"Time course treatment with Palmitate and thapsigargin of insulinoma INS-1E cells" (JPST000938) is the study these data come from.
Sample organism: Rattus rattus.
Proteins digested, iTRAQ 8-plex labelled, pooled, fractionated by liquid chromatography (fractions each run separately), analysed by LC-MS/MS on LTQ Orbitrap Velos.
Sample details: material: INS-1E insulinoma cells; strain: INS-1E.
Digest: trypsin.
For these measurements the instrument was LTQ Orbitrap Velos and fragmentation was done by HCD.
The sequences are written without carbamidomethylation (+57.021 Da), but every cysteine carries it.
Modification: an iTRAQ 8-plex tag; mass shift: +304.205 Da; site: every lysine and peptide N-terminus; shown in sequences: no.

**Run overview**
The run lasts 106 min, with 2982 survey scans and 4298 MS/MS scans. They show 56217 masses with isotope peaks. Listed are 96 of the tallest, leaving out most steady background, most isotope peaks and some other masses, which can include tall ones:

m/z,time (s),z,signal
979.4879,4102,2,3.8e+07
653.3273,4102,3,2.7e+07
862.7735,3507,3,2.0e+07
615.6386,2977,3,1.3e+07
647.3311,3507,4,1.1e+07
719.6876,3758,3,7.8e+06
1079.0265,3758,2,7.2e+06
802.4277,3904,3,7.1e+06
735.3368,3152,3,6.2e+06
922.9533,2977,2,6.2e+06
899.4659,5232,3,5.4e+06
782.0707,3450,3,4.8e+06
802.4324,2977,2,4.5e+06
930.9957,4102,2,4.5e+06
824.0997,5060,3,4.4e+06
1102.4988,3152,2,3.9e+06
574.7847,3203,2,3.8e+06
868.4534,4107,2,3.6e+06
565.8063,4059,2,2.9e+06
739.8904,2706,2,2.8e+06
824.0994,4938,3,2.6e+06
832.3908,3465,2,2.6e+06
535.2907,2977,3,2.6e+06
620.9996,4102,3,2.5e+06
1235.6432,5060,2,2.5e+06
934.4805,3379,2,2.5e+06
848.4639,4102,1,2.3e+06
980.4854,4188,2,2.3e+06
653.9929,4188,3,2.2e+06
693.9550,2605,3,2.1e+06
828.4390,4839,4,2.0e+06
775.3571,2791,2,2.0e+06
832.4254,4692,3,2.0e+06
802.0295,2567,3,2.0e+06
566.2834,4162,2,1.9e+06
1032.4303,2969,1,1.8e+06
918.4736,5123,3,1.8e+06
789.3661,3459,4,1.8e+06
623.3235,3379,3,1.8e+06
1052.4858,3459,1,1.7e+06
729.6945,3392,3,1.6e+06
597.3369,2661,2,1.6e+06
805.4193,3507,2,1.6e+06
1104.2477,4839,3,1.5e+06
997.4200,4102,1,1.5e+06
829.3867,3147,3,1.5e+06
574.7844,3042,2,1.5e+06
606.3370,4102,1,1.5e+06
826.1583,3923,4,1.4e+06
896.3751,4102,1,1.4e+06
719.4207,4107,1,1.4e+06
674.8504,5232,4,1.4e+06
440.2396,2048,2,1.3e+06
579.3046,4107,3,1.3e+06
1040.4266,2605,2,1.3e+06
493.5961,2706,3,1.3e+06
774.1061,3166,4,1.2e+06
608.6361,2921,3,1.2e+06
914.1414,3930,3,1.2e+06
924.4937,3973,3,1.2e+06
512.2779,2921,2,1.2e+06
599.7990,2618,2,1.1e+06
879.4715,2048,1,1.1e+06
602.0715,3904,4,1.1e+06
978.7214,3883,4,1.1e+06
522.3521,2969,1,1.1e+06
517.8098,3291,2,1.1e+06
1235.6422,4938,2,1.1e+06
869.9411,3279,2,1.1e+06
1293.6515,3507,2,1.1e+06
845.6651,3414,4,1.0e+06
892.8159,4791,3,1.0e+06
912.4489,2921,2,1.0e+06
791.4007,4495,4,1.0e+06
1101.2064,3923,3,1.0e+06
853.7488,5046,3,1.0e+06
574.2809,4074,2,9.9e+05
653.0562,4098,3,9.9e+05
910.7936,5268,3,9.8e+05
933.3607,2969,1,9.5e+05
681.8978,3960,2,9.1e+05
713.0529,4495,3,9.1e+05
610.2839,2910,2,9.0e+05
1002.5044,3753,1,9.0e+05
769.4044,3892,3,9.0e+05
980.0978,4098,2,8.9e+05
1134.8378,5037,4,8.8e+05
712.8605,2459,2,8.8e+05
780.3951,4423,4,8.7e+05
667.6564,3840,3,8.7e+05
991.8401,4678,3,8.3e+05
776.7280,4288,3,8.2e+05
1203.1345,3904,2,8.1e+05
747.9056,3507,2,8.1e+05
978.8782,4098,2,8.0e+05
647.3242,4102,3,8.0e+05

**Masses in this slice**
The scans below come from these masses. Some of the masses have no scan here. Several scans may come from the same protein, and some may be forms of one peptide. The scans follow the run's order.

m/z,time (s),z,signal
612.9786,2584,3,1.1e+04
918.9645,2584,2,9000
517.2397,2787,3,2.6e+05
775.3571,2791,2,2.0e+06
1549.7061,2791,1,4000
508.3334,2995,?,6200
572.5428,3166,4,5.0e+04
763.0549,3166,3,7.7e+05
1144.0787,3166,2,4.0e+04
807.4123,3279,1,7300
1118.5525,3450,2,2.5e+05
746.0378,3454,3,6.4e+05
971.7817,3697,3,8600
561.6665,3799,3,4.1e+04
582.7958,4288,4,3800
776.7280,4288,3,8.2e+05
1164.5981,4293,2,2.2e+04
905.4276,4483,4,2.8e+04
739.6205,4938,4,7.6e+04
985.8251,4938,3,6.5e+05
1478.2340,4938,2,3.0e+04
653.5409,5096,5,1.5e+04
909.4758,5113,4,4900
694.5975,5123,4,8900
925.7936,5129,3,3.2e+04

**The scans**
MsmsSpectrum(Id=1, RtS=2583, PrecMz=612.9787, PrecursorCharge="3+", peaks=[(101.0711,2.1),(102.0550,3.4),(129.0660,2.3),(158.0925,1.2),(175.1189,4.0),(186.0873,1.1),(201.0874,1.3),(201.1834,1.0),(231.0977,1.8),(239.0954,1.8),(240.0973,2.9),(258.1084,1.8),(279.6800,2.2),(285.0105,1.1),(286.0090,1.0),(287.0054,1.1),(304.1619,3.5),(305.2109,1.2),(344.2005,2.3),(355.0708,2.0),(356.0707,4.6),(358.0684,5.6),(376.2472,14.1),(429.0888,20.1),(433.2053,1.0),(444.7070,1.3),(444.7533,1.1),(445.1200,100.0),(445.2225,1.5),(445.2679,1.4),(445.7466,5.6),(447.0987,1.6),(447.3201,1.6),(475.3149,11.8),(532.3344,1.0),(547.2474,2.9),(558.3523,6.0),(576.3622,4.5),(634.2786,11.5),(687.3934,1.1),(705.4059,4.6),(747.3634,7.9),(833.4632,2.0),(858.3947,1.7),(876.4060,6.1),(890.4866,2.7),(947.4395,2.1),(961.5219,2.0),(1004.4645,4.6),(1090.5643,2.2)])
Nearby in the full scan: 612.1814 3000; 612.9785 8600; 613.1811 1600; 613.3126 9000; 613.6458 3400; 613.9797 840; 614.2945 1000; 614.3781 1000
Leading candidate: AVTEQGAELSNEER (high)
Peak identities:
| m/z | ion |
|---|---|
| 175.1189 | y1 +R |
| 304.1619 | y2 +E |
| 433.2053 | y3 +E |
| 547.2474 | y4 +N |
| 634.2786 | y5 +S |
| 747.3634 | y6 +L |
| 876.4060 | y7 +E |
| 947.4395 | y8 +A |
| 1004.4645 | y9 +G |
| 376.2472 | b1 +A |
| 475.3149 | b2 +V |
| 576.3622 | b3 +T |
| 705.4059 | b4 +E |
| 833.4632 | b5 +Q |
| 890.4866 | b6 +G |
| 961.5219 | b7 +A |
| 1090.5643 | b8 +E |
| 158.0925 | y1-NH3 |
| 858.3947 | y7-H2O |
| 558.3523 | b3-H2O |
| 687.3934 | b4-H2O |
| 447.3201 | a2 |
| 240.0973 | internal GAE-H2O |
| 258.1084 | internal GAE |
| 101.0711 | immonium Q |
| 102.0550 | immonium E |
| 305.2109 | cleaved tag |

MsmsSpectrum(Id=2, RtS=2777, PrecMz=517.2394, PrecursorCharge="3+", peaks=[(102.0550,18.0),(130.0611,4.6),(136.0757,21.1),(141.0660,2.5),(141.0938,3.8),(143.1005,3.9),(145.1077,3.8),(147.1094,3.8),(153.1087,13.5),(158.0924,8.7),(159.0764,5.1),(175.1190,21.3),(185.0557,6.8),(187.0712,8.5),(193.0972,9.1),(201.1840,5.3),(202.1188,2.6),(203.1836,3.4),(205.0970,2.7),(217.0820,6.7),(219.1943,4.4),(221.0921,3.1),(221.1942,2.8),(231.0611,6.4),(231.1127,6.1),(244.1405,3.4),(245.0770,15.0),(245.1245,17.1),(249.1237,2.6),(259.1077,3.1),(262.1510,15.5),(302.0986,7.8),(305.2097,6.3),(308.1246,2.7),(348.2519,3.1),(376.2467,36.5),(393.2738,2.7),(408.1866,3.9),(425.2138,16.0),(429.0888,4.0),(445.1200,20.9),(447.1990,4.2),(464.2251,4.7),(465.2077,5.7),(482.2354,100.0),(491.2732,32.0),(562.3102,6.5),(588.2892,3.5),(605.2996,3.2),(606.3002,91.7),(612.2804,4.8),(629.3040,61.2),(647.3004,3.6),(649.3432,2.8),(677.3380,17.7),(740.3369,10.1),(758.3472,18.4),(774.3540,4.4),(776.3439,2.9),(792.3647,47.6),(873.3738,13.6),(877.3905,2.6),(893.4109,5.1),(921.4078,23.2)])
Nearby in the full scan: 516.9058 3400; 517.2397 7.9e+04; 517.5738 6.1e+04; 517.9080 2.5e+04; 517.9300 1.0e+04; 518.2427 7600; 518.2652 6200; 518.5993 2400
Leading candidate: ADDADEFGYSR (high)
Peak identities:
| m/z | ion |
|---|---|
| 175.1190 | y1 +R |
| 262.1510 | y2 +S |
| 425.2138 | y3 +Y |
| 482.2354 | y4 +G |
| 629.3040 | y5 +F |
| 758.3472 | y6 +E |
| 873.3738 | y7 +D |
| 376.2467 | b1 +A |
| 491.2732 | b2 +D |
| 606.3002 | b3 +D |
| 677.3380 | b4 +A |
| 792.3647 | b5 +D |
| 921.4078 | b6 +E |
| 158.0924 | y1-NH3 |
| 244.1405 | y2-H2O |
| 245.1245 | y2-NH3 |
| 408.1866 | y3-NH3 |
| 464.2251 | y4-H2O |
| 465.2077 | y4-NH3 |
| 612.2804 | y5-NH3 |
| 740.3369 | y6-H2O |
| 588.2892 | b3-H2O |
| 774.3540 | b5-H2O |
| 348.2519 | a1 |
| 649.3432 | a4 |
| 893.4109 | a6 |
| 159.0764 | internal DA-CO |
| 187.0712 | internal DA |
| 193.0972 | internal GY-CO |
| 205.0970 | internal FG |
| 217.0820 | internal DE-CO |
| 221.0921 | internal GY |
| 231.0611 | internal DD |
| 245.0770 | internal DE |
| 302.0986 | internal DDA |
| 308.1246 | internal GYS |
| 102.0550 | immonium E |
| 136.0757 | immonium Y |
| 305.2097 | cleaved tag |

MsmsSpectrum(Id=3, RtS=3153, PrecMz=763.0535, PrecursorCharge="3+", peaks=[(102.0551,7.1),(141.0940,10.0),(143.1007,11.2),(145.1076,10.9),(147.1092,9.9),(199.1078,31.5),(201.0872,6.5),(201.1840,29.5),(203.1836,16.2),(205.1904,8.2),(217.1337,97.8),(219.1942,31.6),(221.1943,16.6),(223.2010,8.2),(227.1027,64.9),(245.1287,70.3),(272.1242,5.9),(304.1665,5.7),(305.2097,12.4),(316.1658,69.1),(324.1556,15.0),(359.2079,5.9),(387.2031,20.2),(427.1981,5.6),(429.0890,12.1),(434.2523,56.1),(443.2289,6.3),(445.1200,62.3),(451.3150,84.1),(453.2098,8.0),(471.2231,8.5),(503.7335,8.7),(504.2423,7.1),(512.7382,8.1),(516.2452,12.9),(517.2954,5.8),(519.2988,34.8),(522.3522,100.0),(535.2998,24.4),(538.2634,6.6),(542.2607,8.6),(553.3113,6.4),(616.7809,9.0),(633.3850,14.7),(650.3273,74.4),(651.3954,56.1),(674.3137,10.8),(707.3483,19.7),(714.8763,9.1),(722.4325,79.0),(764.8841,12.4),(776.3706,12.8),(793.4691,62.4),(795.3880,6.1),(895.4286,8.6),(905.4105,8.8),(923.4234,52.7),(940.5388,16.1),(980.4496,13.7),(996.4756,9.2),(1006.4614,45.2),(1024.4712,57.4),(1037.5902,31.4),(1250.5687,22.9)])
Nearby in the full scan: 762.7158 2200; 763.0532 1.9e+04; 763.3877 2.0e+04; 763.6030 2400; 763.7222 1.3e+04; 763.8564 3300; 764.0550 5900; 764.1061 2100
Leading candidate: ETDGSETPEPFAAEAK (high)
Peak identities:
| m/z | ion |
|---|---|
| 451.3150 | y1 +K |
| 522.3522 | y2 +A |
| 651.3954 | y3 +E |
| 722.4325 | y4 +A |
| 793.4691 | y5 +A |
| 940.5388 | y6 +F |
| 1037.5902 | y7 +P |
| 519.2988 | y7^2+ |
| 434.2523 | b1 +E |
| 535.2998 | b2 +T |
| 650.3273 | b3 +D |
| 707.3483 | b4 +G |
| 923.4234 | b6 +SE |
| 1024.4712 | b7 +T |
| 1250.5687 | b9 +PE |
| 633.3850 | y3-H2O |
| 517.2954 | b2-H2O |
| 776.3706 | b5-H2O |
| 905.4105 | b6-H2O |
| 1006.4614 | b7-H2O |
| 895.4286 | a6 |
| 996.4756 | a7 |
| 199.1078 | internal TP |
| 201.0872 | internal AE |
| 217.1337 | internal PF-CO |
| 227.1027 | internal PE |
| 245.1287 | internal PF |
| 272.1242 | internal AAE |
| 316.1658 | internal PFA |
| 324.1556 | internal PEP |
| 387.2031 | internal PFAA |
| 471.2231 | internal PEPF |
| 516.2452 | internal PFAAE |
| 542.2607 | internal PEPFA |
| 102.0551 | immonium E |
| 305.2097 | cleaved tag |

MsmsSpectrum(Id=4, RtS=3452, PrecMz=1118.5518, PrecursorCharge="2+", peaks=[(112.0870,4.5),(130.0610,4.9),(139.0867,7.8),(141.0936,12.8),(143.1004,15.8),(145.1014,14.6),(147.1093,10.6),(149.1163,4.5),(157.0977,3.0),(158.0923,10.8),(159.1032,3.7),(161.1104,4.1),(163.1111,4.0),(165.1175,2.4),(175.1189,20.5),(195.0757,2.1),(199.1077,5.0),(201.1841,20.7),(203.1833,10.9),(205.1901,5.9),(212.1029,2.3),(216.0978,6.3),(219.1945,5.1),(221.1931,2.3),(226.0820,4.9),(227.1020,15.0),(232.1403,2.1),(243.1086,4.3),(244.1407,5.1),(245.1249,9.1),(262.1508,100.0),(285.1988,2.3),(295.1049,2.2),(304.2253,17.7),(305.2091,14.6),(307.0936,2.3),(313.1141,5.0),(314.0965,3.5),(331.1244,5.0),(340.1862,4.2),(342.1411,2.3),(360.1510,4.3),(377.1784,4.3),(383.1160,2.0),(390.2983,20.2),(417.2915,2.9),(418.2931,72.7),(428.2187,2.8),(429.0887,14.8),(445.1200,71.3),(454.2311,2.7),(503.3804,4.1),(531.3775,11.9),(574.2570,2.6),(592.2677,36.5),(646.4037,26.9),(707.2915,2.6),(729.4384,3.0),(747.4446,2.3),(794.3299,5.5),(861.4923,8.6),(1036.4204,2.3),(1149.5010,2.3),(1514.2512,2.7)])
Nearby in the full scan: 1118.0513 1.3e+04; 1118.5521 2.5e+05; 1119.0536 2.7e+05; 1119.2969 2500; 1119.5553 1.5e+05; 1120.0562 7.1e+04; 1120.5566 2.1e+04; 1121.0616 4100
Leading candidate: LLDTNPEINQSDSQDSR (high)
Peak identities:
| m/z | ion |
|---|---|
| 175.1189 | y1 +R |
| 262.1508 | y2 +S |
| 377.1784 | y3 +D |
| 592.2677 | y5 +SQ |
| 707.2915 | y6 +D |
| 794.3299 | y7 +S |
| 1036.4204 | y9 +NQ |
| 1149.5010 | y10 +I |
| 418.2931 | b1 +L |
| 531.3775 | b2 +L |
| 646.4037 | b3 +D |
| 747.4446 | b4 +T |
| 861.4923 | b5 +N |
| 158.0923 | y1-NH3 |
| 244.1407 | y2-H2O |
| 245.1249 | y2-NH3 |
| 360.1510 | y3-NH3 |
| 574.2570 | y5-H2O |
| 729.4384 | b4-H2O |
| 390.2983 | a1 |
| 503.3804 | a2 |
| 199.1077 | internal PE-CO |
| 212.1029 | internal NP |
| 216.0978 | internal TN |
| 227.1020 | internal PE |
| 243.1086 | internal NQ |
| 313.1141 | internal DTN-H2O |
| 331.1244 | internal DTN |
| 340.1862 | internal PEI |
| 454.2311 | internal NPEI |
| 112.0870 | immonium R-NH3 |
| 305.2091 | cleaved tag |

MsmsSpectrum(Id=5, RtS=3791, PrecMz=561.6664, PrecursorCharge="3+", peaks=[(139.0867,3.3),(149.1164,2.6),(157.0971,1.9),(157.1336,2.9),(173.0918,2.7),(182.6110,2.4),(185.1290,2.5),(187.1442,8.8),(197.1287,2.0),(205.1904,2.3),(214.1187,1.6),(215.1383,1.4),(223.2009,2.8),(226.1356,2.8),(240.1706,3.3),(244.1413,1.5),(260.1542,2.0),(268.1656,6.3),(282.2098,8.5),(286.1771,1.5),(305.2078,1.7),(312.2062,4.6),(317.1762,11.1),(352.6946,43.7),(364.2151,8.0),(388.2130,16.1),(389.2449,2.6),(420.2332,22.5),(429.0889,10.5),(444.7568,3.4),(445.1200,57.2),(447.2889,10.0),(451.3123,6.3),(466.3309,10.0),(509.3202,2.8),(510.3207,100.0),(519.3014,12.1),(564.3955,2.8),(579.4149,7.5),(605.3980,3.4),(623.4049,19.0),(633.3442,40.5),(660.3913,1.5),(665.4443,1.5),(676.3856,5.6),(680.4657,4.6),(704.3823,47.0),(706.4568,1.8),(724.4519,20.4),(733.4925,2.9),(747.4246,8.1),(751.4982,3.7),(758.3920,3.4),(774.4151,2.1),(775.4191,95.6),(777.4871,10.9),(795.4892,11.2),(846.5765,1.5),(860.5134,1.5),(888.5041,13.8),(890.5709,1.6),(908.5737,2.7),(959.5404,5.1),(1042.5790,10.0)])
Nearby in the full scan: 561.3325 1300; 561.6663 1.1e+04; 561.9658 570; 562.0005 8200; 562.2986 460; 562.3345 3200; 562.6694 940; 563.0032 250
Leading candidate: no reliable match

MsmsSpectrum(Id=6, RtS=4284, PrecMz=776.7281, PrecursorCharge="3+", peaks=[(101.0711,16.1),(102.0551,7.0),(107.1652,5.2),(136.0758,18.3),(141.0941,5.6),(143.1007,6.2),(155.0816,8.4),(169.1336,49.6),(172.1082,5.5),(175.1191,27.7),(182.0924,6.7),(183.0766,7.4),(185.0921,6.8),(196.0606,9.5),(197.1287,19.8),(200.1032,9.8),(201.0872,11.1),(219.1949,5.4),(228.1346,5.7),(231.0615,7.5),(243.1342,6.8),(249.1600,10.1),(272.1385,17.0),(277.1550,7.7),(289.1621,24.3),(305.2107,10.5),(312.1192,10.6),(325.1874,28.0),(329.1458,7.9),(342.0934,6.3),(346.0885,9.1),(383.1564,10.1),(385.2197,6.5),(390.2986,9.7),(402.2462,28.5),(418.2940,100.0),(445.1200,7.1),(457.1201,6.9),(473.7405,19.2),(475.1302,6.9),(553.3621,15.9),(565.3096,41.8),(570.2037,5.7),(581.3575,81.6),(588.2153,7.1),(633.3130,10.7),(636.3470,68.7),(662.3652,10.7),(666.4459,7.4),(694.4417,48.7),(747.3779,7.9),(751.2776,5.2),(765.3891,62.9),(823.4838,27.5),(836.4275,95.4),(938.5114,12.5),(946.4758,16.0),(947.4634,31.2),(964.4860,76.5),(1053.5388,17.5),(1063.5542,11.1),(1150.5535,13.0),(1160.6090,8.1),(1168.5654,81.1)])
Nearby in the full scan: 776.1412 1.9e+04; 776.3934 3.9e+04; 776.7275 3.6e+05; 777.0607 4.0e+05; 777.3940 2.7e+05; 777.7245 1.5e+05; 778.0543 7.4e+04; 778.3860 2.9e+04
Leading candidate: LYLEDDDPVQAEAYINR (high)
Peak identities:
| m/z | ion |
|---|---|
| 175.1191 | y1 +R |
| 289.1621 | y2 +N |
| 402.2462 | y3 +I |
| 565.3096 | y4 +Y |
| 636.3470 | y5 +A |
| 765.3891 | y6 +E |
| 836.4275 | y7 +A |
| 964.4860 | y8 +Q |
| 1063.5542 | y9 +V |
| 1160.6090 | y10 +P |
| 418.2940 | b1 +L |
| 581.3575 | b2 +Y |
| 694.4417 | b3 +L |
| 823.4838 | b4 +E |
| 938.5114 | b5 +D |
| 1053.5388 | b6 +D |
| 1168.5654 | b7 +D |
| 272.1385 | y2-NH3 |
| 385.2197 | y3-NH3 |
| 747.3779 | y6-H2O |
| 946.4758 | y8-H2O |
| 947.4634 | y8-NH3 |
| 473.7405 | y8-H2O^2+ |
| 1150.5535 | b7-H2O |
| 390.2986 | a1 |
| 553.3621 | a2 |
| 666.4459 | a3 |
| 169.1336 | internal PV-CO |
| 172.1082 | internal QA-CO |
| 183.0766 | internal AE-H2O |
| 197.1287 | internal PV |
| 200.1032 | internal QA |
| 201.0872 | internal AE |
| 228.1346 | internal VQ |
| 231.0615 | internal DD |
| 243.1342 | internal LE |
| 249.1600 | internal YL-CO |
| 277.1550 | internal YL |
| 325.1874 | internal PVQ |
| 329.1458 | internal QAE |
| 346.0885 | internal DDD |
| 475.1302 | internal EDDD |
| 101.0711 | immonium Q |
| 102.0551 | immonium E |
| 136.0758 | immonium Y |
| 305.2107 | cleaved tag |

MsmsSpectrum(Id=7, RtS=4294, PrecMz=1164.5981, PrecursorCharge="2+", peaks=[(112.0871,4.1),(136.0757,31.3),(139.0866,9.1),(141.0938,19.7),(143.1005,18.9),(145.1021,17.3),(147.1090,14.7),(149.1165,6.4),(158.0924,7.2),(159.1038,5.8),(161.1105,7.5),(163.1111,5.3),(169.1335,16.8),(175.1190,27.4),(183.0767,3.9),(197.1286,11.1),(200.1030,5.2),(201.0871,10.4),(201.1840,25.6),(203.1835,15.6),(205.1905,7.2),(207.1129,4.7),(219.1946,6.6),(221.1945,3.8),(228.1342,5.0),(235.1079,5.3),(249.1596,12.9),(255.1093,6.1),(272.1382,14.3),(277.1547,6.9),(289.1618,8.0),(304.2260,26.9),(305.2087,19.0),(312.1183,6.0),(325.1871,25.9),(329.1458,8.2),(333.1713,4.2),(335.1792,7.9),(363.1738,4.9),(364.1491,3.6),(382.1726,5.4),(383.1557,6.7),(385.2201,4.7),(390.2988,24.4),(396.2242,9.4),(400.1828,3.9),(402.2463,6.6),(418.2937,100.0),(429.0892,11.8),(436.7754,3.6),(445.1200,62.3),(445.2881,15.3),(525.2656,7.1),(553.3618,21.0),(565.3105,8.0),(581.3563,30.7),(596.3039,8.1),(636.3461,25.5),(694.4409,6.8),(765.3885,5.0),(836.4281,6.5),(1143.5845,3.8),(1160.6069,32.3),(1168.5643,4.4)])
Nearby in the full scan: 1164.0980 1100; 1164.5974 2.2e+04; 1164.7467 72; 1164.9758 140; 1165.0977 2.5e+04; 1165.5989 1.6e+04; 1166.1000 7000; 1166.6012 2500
The same neutral mass as scan 6, in a different charge state and at about the same time. Shared peaks include that scan's y1, y2, y3, y4, y5, y6, y7 and y10.
Leading candidate: LYLEDDDPVQAEAYINR (fairly high)
Peak identities:
| m/z | ion |
|---|---|
| 175.1190 | y1 +R |
| 289.1618 | y2 +N |
| 402.2463 | y3 +I |
| 565.3105 | y4 +Y |
| 636.3461 | y5 +A |
| 765.3885 | y6 +E |
| 836.4281 | y7 +A |
| 1160.6069 | y10 +PVQ |
| 418.2937 | b1 +L |
| 581.3563 | b2 +Y |
| 694.4409 | b3 +L |
| 1168.5643 | b7 |
| 158.0924 | y1-NH3 |
| 272.1382 | y2-NH3 |
| 385.2201 | y3-NH3 |
| 1143.5845 | y10-NH3 |
| 390.2988 | a1 |
| 553.3618 | a2 |
| 169.1335 | internal PV-CO |
| 183.0767 | internal AE-H2O |
| 197.1286 | internal PV |
| 200.1030 | internal QA |
| 201.0871 | internal AE |
| 207.1129 | internal AY-CO |
| 228.1342 | internal VQ |
| 235.1079 | internal AY |
| 249.1596 | internal YL-CO |
| 277.1547 | internal YL |
| 325.1871 | internal PVQ |
| 329.1458 | internal QAE |
| 364.1491 | internal EAY |
| 396.2242 | internal PVQA |
| 400.1828 | internal QAEA |
| 525.2656 | internal PVQAE |
| 596.3039 | internal PVQAEA |
| 112.0871 | immonium R-NH3 |
| 136.0757 | immonium Y |
| 305.2087 | cleaved tag |

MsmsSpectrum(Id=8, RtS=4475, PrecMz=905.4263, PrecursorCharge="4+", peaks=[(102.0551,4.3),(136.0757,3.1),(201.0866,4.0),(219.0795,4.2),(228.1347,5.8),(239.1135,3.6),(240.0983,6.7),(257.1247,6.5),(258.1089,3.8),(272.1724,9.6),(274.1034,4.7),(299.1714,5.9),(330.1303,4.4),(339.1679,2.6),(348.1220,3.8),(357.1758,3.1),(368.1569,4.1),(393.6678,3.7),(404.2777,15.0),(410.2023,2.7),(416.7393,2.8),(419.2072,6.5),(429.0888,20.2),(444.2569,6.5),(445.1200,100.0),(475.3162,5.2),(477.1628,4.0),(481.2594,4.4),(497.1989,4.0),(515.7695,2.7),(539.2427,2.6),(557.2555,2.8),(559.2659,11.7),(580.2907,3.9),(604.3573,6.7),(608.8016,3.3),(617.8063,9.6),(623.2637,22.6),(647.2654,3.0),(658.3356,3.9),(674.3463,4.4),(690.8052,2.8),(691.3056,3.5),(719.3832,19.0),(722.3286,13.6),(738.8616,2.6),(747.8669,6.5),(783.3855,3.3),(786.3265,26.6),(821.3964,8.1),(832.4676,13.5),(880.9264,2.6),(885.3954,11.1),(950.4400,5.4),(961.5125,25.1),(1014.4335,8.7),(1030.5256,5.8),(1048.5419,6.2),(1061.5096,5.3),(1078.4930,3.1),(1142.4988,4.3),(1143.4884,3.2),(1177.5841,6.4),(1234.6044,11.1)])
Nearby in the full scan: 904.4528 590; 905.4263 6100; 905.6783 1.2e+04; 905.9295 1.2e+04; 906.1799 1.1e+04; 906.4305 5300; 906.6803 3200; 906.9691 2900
Leading candidate: VAEDLESEGLM(ox)AEEVQAVQQQEVYGMM(diox)PR (low); or VAEDLESEGLM(ox)AEEVQAVQQQEVYGM(diox)MPR (very low)
These differ only in where the modification sits.
Peak identities under the best match:
| m/z | ion |
|---|---|
| 272.1724 | y2 +PR |
| 623.2637 | y5 +GMM(diox) |
| 786.3265 | y6 +Y |
| 393.6678 | y6^2+ |
| 885.3954 | y7 +V |
| 1014.4335 | y8 +E |
| 1142.4988 | y9 +Q |
| 404.2777 | b1 +V |
| 475.3162 | b2 +A |
| 604.3573 | b3 +E |
| 719.3832 | b4 +D |
| 832.4676 | b5 +L |
| 961.5125 | b6 +E |
| 1048.5419 | b7 +S |
| 1177.5841 | b8 +E |
| 1234.6044 | b9 +G |
| 690.8052 | y11-H2O^2+ |
| 1030.5256 | b7-H2O |
| 274.1034 | internal SEG |
| 299.1714 | internal VQA |
| 330.1303 | internal AEE |
| 339.1679 | internal EVQ-H2O |
| 348.1220 | internal M(ox)AE |
| 357.1758 | internal EVQ |
| 477.1628 | internal M(ox)AEE |
| 102.0551 | immonium E |
| 136.0757 | immonium Y |
| 691.3056 | y11-H2O^2+ isotope |
| 1143.4884 | y9 isotope |

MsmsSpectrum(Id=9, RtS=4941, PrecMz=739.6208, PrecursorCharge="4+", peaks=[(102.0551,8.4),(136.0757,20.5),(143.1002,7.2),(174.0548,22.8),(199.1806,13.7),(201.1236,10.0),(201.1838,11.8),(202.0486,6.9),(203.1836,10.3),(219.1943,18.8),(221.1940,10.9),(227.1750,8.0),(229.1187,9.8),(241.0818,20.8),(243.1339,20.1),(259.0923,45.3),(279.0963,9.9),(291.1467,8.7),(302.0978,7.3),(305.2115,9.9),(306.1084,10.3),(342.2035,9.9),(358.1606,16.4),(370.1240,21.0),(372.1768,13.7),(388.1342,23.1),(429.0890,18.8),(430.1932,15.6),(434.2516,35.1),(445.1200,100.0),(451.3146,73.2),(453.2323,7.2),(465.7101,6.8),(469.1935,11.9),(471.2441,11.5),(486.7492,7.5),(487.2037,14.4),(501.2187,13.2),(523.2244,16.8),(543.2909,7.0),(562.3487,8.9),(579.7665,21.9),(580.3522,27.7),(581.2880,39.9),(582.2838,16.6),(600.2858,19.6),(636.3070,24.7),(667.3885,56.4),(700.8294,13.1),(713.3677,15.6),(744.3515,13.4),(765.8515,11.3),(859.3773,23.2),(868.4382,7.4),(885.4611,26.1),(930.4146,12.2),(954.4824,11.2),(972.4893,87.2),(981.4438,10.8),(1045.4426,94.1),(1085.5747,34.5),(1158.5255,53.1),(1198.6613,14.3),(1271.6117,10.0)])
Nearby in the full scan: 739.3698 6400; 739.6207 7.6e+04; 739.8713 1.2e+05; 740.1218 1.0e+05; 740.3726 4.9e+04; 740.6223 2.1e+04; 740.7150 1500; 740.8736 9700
Leading candidate: EM(ox)YDADLLEEEVIISW(diox)SEK (fairly high)
Peak identities:
| m/z | ion |
|---|---|
| 451.3146 | y1 +K |
| 667.3885 | y3 +SE |
| 885.4611 | y4 +W(diox) |
| 972.4893 | y5 +S |
| 486.7492 | y5^2+ |
| 1085.5747 | y6 +I |
| 543.2909 | y6^2+ |
| 1198.6613 | y7 +I |
| 434.2516 | b1 +E |
| 581.2880 | b2 +M(ox) |
| 744.3515 | b3 +Y |
| 859.3773 | b4 +D |
| 930.4146 | b5 +A |
| 1045.4426 | b6 +D |
| 1158.5255 | b7 +L |
| 1271.6117 | b8 +L |
| 562.3487 | y2-H2O |
| 868.4382 | y4-NH3 |
| 954.4824 | y5-H2O |
| 981.4438 | b6-CH4SO |
| 199.1806 | internal LL-CO |
| 201.1236 | internal IS |
| 227.1750 | internal LL |
| 229.1187 | internal DL |
| 241.0818 | internal EE-H2O |
| 243.1339 | internal LE |
| 259.0923 | internal EE |
| 279.0963 | internal YD |
| 302.0978 | internal DAD |
| 306.1084 | internal SW(diox) |
| 342.2035 | internal DLL |
| 358.1606 | internal EEV |
| 370.1240 | internal EEE-H2O |
| 372.1768 | internal LEE |
| 388.1342 | internal EEE |
| 471.2441 | internal DLLE |
| 487.2037 | internal EEEV |
| 501.2187 | internal LEEE |
| 102.0551 | immonium E |
| 136.0757 | immonium Y |
| 305.2115 | cleaved tag |
| 582.2838 | b2 isotope |

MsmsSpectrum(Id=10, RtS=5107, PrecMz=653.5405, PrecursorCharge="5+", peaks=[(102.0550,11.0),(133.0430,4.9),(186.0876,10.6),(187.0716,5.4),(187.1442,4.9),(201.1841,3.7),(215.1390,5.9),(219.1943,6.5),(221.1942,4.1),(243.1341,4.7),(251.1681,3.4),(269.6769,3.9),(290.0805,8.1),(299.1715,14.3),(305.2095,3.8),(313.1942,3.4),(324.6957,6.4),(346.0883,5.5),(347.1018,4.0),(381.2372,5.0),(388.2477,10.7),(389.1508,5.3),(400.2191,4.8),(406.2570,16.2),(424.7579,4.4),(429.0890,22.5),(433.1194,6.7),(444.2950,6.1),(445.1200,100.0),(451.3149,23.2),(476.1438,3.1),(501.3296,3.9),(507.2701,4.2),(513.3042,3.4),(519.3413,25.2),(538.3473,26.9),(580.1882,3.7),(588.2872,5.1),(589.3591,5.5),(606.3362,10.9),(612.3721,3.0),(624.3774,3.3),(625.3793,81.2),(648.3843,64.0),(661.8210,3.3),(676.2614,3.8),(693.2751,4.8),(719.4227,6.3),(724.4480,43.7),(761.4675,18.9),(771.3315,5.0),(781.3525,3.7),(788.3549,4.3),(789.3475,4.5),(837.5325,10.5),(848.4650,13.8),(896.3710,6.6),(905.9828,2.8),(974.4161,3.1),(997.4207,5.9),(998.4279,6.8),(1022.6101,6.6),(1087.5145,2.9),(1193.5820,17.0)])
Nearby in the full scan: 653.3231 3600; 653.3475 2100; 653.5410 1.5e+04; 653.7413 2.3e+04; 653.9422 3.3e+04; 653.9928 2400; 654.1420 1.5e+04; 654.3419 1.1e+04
Leading candidate: TIELSDDDFLGECEVTLGQIVSSK (high)
Peak identities:
| m/z | ion |
|---|---|
| 451.3149 | y1 +K |
| 538.3473 | y2 +S |
| 269.6769 | y2^2+ |
| 625.3793 | y3 +S |
| 313.1942 | y3^2+ |
| 724.4480 | y4 +V |
| 837.5325 | y5 +I |
| 1022.6101 | y7 +GQ |
| 905.9828 | y14^2+ |
| 406.2570 | b1 +T |
| 519.3413 | b2 +I |
| 648.3843 | b3 +E |
| 761.4675 | b4 +L |
| 1193.5820 | b8 |
| 501.3296 | b2-H2O |
| 186.0876 | internal GQ |
| 187.0716 | internal GE |
| 187.1442 | internal TL-CO |
| 215.1390 | internal TL |
| 243.1341 | internal IE |
| 290.0805 | internal EC |
| 299.1715 | internal LGQ |
| 346.0883 | internal DDD |
| 347.1018 | internal GEC |
| 389.1508 | internal CEV |
| 400.2191 | internal TLGQ |
| 433.1194 | internal SDDD |
| 476.1438 | internal GECE |
| 102.0550 | immonium E |
| 133.0430 | immonium C(cam) |
| 305.2095 | cleaved tag |

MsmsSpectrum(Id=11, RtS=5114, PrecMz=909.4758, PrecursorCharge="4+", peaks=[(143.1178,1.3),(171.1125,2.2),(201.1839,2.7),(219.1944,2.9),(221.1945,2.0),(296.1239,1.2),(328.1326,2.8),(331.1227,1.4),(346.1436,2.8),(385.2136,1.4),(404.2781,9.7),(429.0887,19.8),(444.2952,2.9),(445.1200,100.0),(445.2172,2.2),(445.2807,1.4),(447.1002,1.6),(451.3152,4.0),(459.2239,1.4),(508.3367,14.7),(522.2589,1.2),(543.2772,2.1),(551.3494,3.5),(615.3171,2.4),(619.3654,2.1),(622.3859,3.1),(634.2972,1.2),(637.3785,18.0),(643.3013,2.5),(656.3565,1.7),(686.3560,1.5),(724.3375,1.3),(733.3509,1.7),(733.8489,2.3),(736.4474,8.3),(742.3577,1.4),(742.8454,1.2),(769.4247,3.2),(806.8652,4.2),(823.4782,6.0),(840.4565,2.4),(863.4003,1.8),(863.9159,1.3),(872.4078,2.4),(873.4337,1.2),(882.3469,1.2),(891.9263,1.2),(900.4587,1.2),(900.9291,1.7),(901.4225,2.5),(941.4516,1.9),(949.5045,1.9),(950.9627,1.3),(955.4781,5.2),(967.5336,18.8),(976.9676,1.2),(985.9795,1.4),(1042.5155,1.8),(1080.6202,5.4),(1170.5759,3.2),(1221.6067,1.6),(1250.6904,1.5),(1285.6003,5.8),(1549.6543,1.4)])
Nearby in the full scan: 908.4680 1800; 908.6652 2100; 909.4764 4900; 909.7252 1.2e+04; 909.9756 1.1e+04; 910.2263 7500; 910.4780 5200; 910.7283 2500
Leading candidate: VFAM(ox)ADSQDPTM(ox)IGVAVDTVGILGSSVEGK (high)
Peak identities:
| m/z | ion |
|---|---|
| 451.3152 | y1 +K |
| 508.3367 | y2 +G |
| 637.3785 | y3 +E |
| 736.4474 | y4 +V |
| 823.4782 | y5 +S |
| 967.5336 | y7 +GS |
| 1080.6202 | y8 +L |
| 404.2781 | b1 +V |
| 551.3494 | b2 +F |
| 622.3859 | b3 +A |
| 769.4247 | b4 +M(ox) |
| 840.4565 | b5 +A |
| 955.4781 | b6 +D |
| 1042.5155 | b7 +S |
| 1170.5759 | b8 +Q |
| 1285.6003 | b9 +D |
| 619.3654 | y3-H2O |
| 1221.6067 | b9-CH4SO |
| 328.1326 | internal PTM(ox)-H2O |
| 331.1227 | internal DSQ |
| 346.1436 | internal PTM(ox) |
| 385.2136 | internal VAVD |
| 459.2239 | internal PTM(ox)I |
| 615.3171 | internal PTM(ox)IGV |

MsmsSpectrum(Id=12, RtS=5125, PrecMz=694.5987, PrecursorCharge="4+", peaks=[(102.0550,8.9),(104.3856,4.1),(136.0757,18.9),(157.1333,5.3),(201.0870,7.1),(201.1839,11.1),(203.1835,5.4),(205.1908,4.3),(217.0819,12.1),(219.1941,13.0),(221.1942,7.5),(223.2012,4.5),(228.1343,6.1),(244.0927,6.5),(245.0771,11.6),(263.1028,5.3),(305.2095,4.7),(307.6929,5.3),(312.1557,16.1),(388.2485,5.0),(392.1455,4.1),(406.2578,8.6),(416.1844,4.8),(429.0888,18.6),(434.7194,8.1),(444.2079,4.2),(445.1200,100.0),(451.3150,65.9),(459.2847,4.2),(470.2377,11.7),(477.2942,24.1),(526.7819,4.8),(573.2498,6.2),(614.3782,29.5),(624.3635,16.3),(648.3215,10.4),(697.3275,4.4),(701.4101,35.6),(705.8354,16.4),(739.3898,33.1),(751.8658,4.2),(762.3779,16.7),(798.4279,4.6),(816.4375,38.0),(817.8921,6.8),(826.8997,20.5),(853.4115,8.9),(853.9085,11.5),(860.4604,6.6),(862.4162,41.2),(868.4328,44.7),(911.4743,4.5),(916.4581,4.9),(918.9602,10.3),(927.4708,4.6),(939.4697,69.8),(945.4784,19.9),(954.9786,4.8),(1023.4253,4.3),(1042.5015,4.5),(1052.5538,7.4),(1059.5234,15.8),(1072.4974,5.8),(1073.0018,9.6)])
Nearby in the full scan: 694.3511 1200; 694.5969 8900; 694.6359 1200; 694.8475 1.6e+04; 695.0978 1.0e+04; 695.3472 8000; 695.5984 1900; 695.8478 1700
Leading candidate: TAFDEAIAELDTLNEDSYK, carrying a sodium ion in place of a proton (+21.982 Da) at an undetermined site (fairly high)
Peak identities:
| m/z | ion |
|---|---|
| 451.3150 | y1 +K |
| 614.3782 | y2 +Y |
| 307.6929 | y2^2+ |
| 701.4101 | y3 +S |
| 816.4375 | y4 +D |
| 648.3215 | y8^2+ |
| 705.8354 | y9^2+ +D |
| 762.3779 | y10^2+ +L |
| 826.8997 | y11^2+ +E |
| 862.4162 | y12^2+ +A |
| 918.9602 | y13^2+ +I |
| 406.2578 | b1 +T |
| 477.2942 | b2 +A |
| 624.3635 | b3 +F |
| 739.3898 | b4 +D |
| 868.4328 | b5 +E |
| 939.4697 | b6 +A |
| 1052.5538 | b7 +I |
| 798.4279 | y4-H2O |
| 697.3275 | y9-NH3^2+ |
| 817.8921 | y11-H2O^2+ |
| 853.4115 | y12-H2O^2+ |
| 853.9085 | y12-NH3^2+ |
| 945.4784 | y14-H2O^2+ |
| 459.2847 | b2-H2O |
| 911.4743 | a6 |
| 201.0870 | internal EA |
| 217.0819 | internal DT |
| 228.1343 | internal LN |
| 245.0771 | internal DE |
| 263.1028 | internal FD |
| 392.1455 | internal FDE |
| 444.2079 | internal DTLN |
| 102.0550 | immonium E |
| 136.0757 | immonium Y |
| 305.2095 | cleaved tag |

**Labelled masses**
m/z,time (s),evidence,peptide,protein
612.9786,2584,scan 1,AVTEQGAELSNEER,Ywhaq
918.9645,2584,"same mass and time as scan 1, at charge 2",AVTEQGAELSNEER,Ywhaq
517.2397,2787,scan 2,ADDADEFGYSR,Snd1
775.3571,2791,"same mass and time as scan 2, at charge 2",ADDADEFGYSR,Snd1
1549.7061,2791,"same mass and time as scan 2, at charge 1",ADDADEFGYSR,Snd1
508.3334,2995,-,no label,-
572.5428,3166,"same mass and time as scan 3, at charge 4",ETDGSETPEPFAAEAK,Snd1
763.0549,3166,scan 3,ETDGSETPEPFAAEAK,Snd1
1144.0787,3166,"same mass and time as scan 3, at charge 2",ETDGSETPEPFAAEAK,Snd1
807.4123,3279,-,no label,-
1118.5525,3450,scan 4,LLDTNPEINQSDSQDSR,Trip12
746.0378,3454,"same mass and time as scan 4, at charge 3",LLDTNPEINQSDSQDSR,Trip12
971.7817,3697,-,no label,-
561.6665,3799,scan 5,no label,-
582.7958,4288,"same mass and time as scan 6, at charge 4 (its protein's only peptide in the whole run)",LYLEDDDPVQAEAYINR,Cops4 (rests on one peptide)
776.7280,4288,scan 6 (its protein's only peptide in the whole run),LYLEDDDPVQAEAYINR,Cops4 (rests on one peptide)
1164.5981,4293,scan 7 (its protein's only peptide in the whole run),LYLEDDDPVQAEAYINR,Cops4 (rests on one peptide)
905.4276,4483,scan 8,VAEDLESEGLM(ox)AEEVQAVQQQEVYGMM(diox)PR (site uncertain),Sptan1
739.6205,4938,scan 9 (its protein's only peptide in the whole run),EM(ox)YDADLLEEEVIISW(diox)SEK,Eif5 (rests on one peptide)
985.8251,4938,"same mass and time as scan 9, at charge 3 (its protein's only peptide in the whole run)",EM(ox)YDADLLEEEVIISW(diox)SEK,Eif5 (rests on one peptide)
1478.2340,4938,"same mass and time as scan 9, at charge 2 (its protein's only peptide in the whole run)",EM(ox)YDADLLEEEVIISW(diox)SEK,Eif5 (rests on one peptide)
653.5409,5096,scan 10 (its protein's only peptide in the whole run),TIELSDDDFLGECEVTLGQIVSSK,a variant or close relative of Cpne1 (rests on one peptide)
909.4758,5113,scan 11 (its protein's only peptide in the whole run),VFAM(ox)ADSQDPTM(ox)IGVAVDTVGILGSSVEGK,Psmd5 (rests on one peptide)
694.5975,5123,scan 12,TAFDEAIAELDTLNEDSYK with a sodium ion in place of a proton (+21.982 Da); the site is not settled,Ywhaq
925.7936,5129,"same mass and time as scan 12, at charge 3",TAFDEAIAELDTLNEDSYK with a sodium ion in place of a proton (+21.982 Da); the site is not settled,Ywhaq

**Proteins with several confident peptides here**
- Scans 1 and 12: 2 peptides of 14-3-3 protein theta (Ywhaq, P68255, Rattus norvegicus). These scans cover residues 28-41 and 194-212 of its 245 residues.
- Scans 2 and 3: 2 peptides of Staphylococcal nuclease domain-containing protein 1 (Snd1, Q66X93, Rattus norvegicus). These scans cover residues 233-248 and 899-909 of its 909 residues.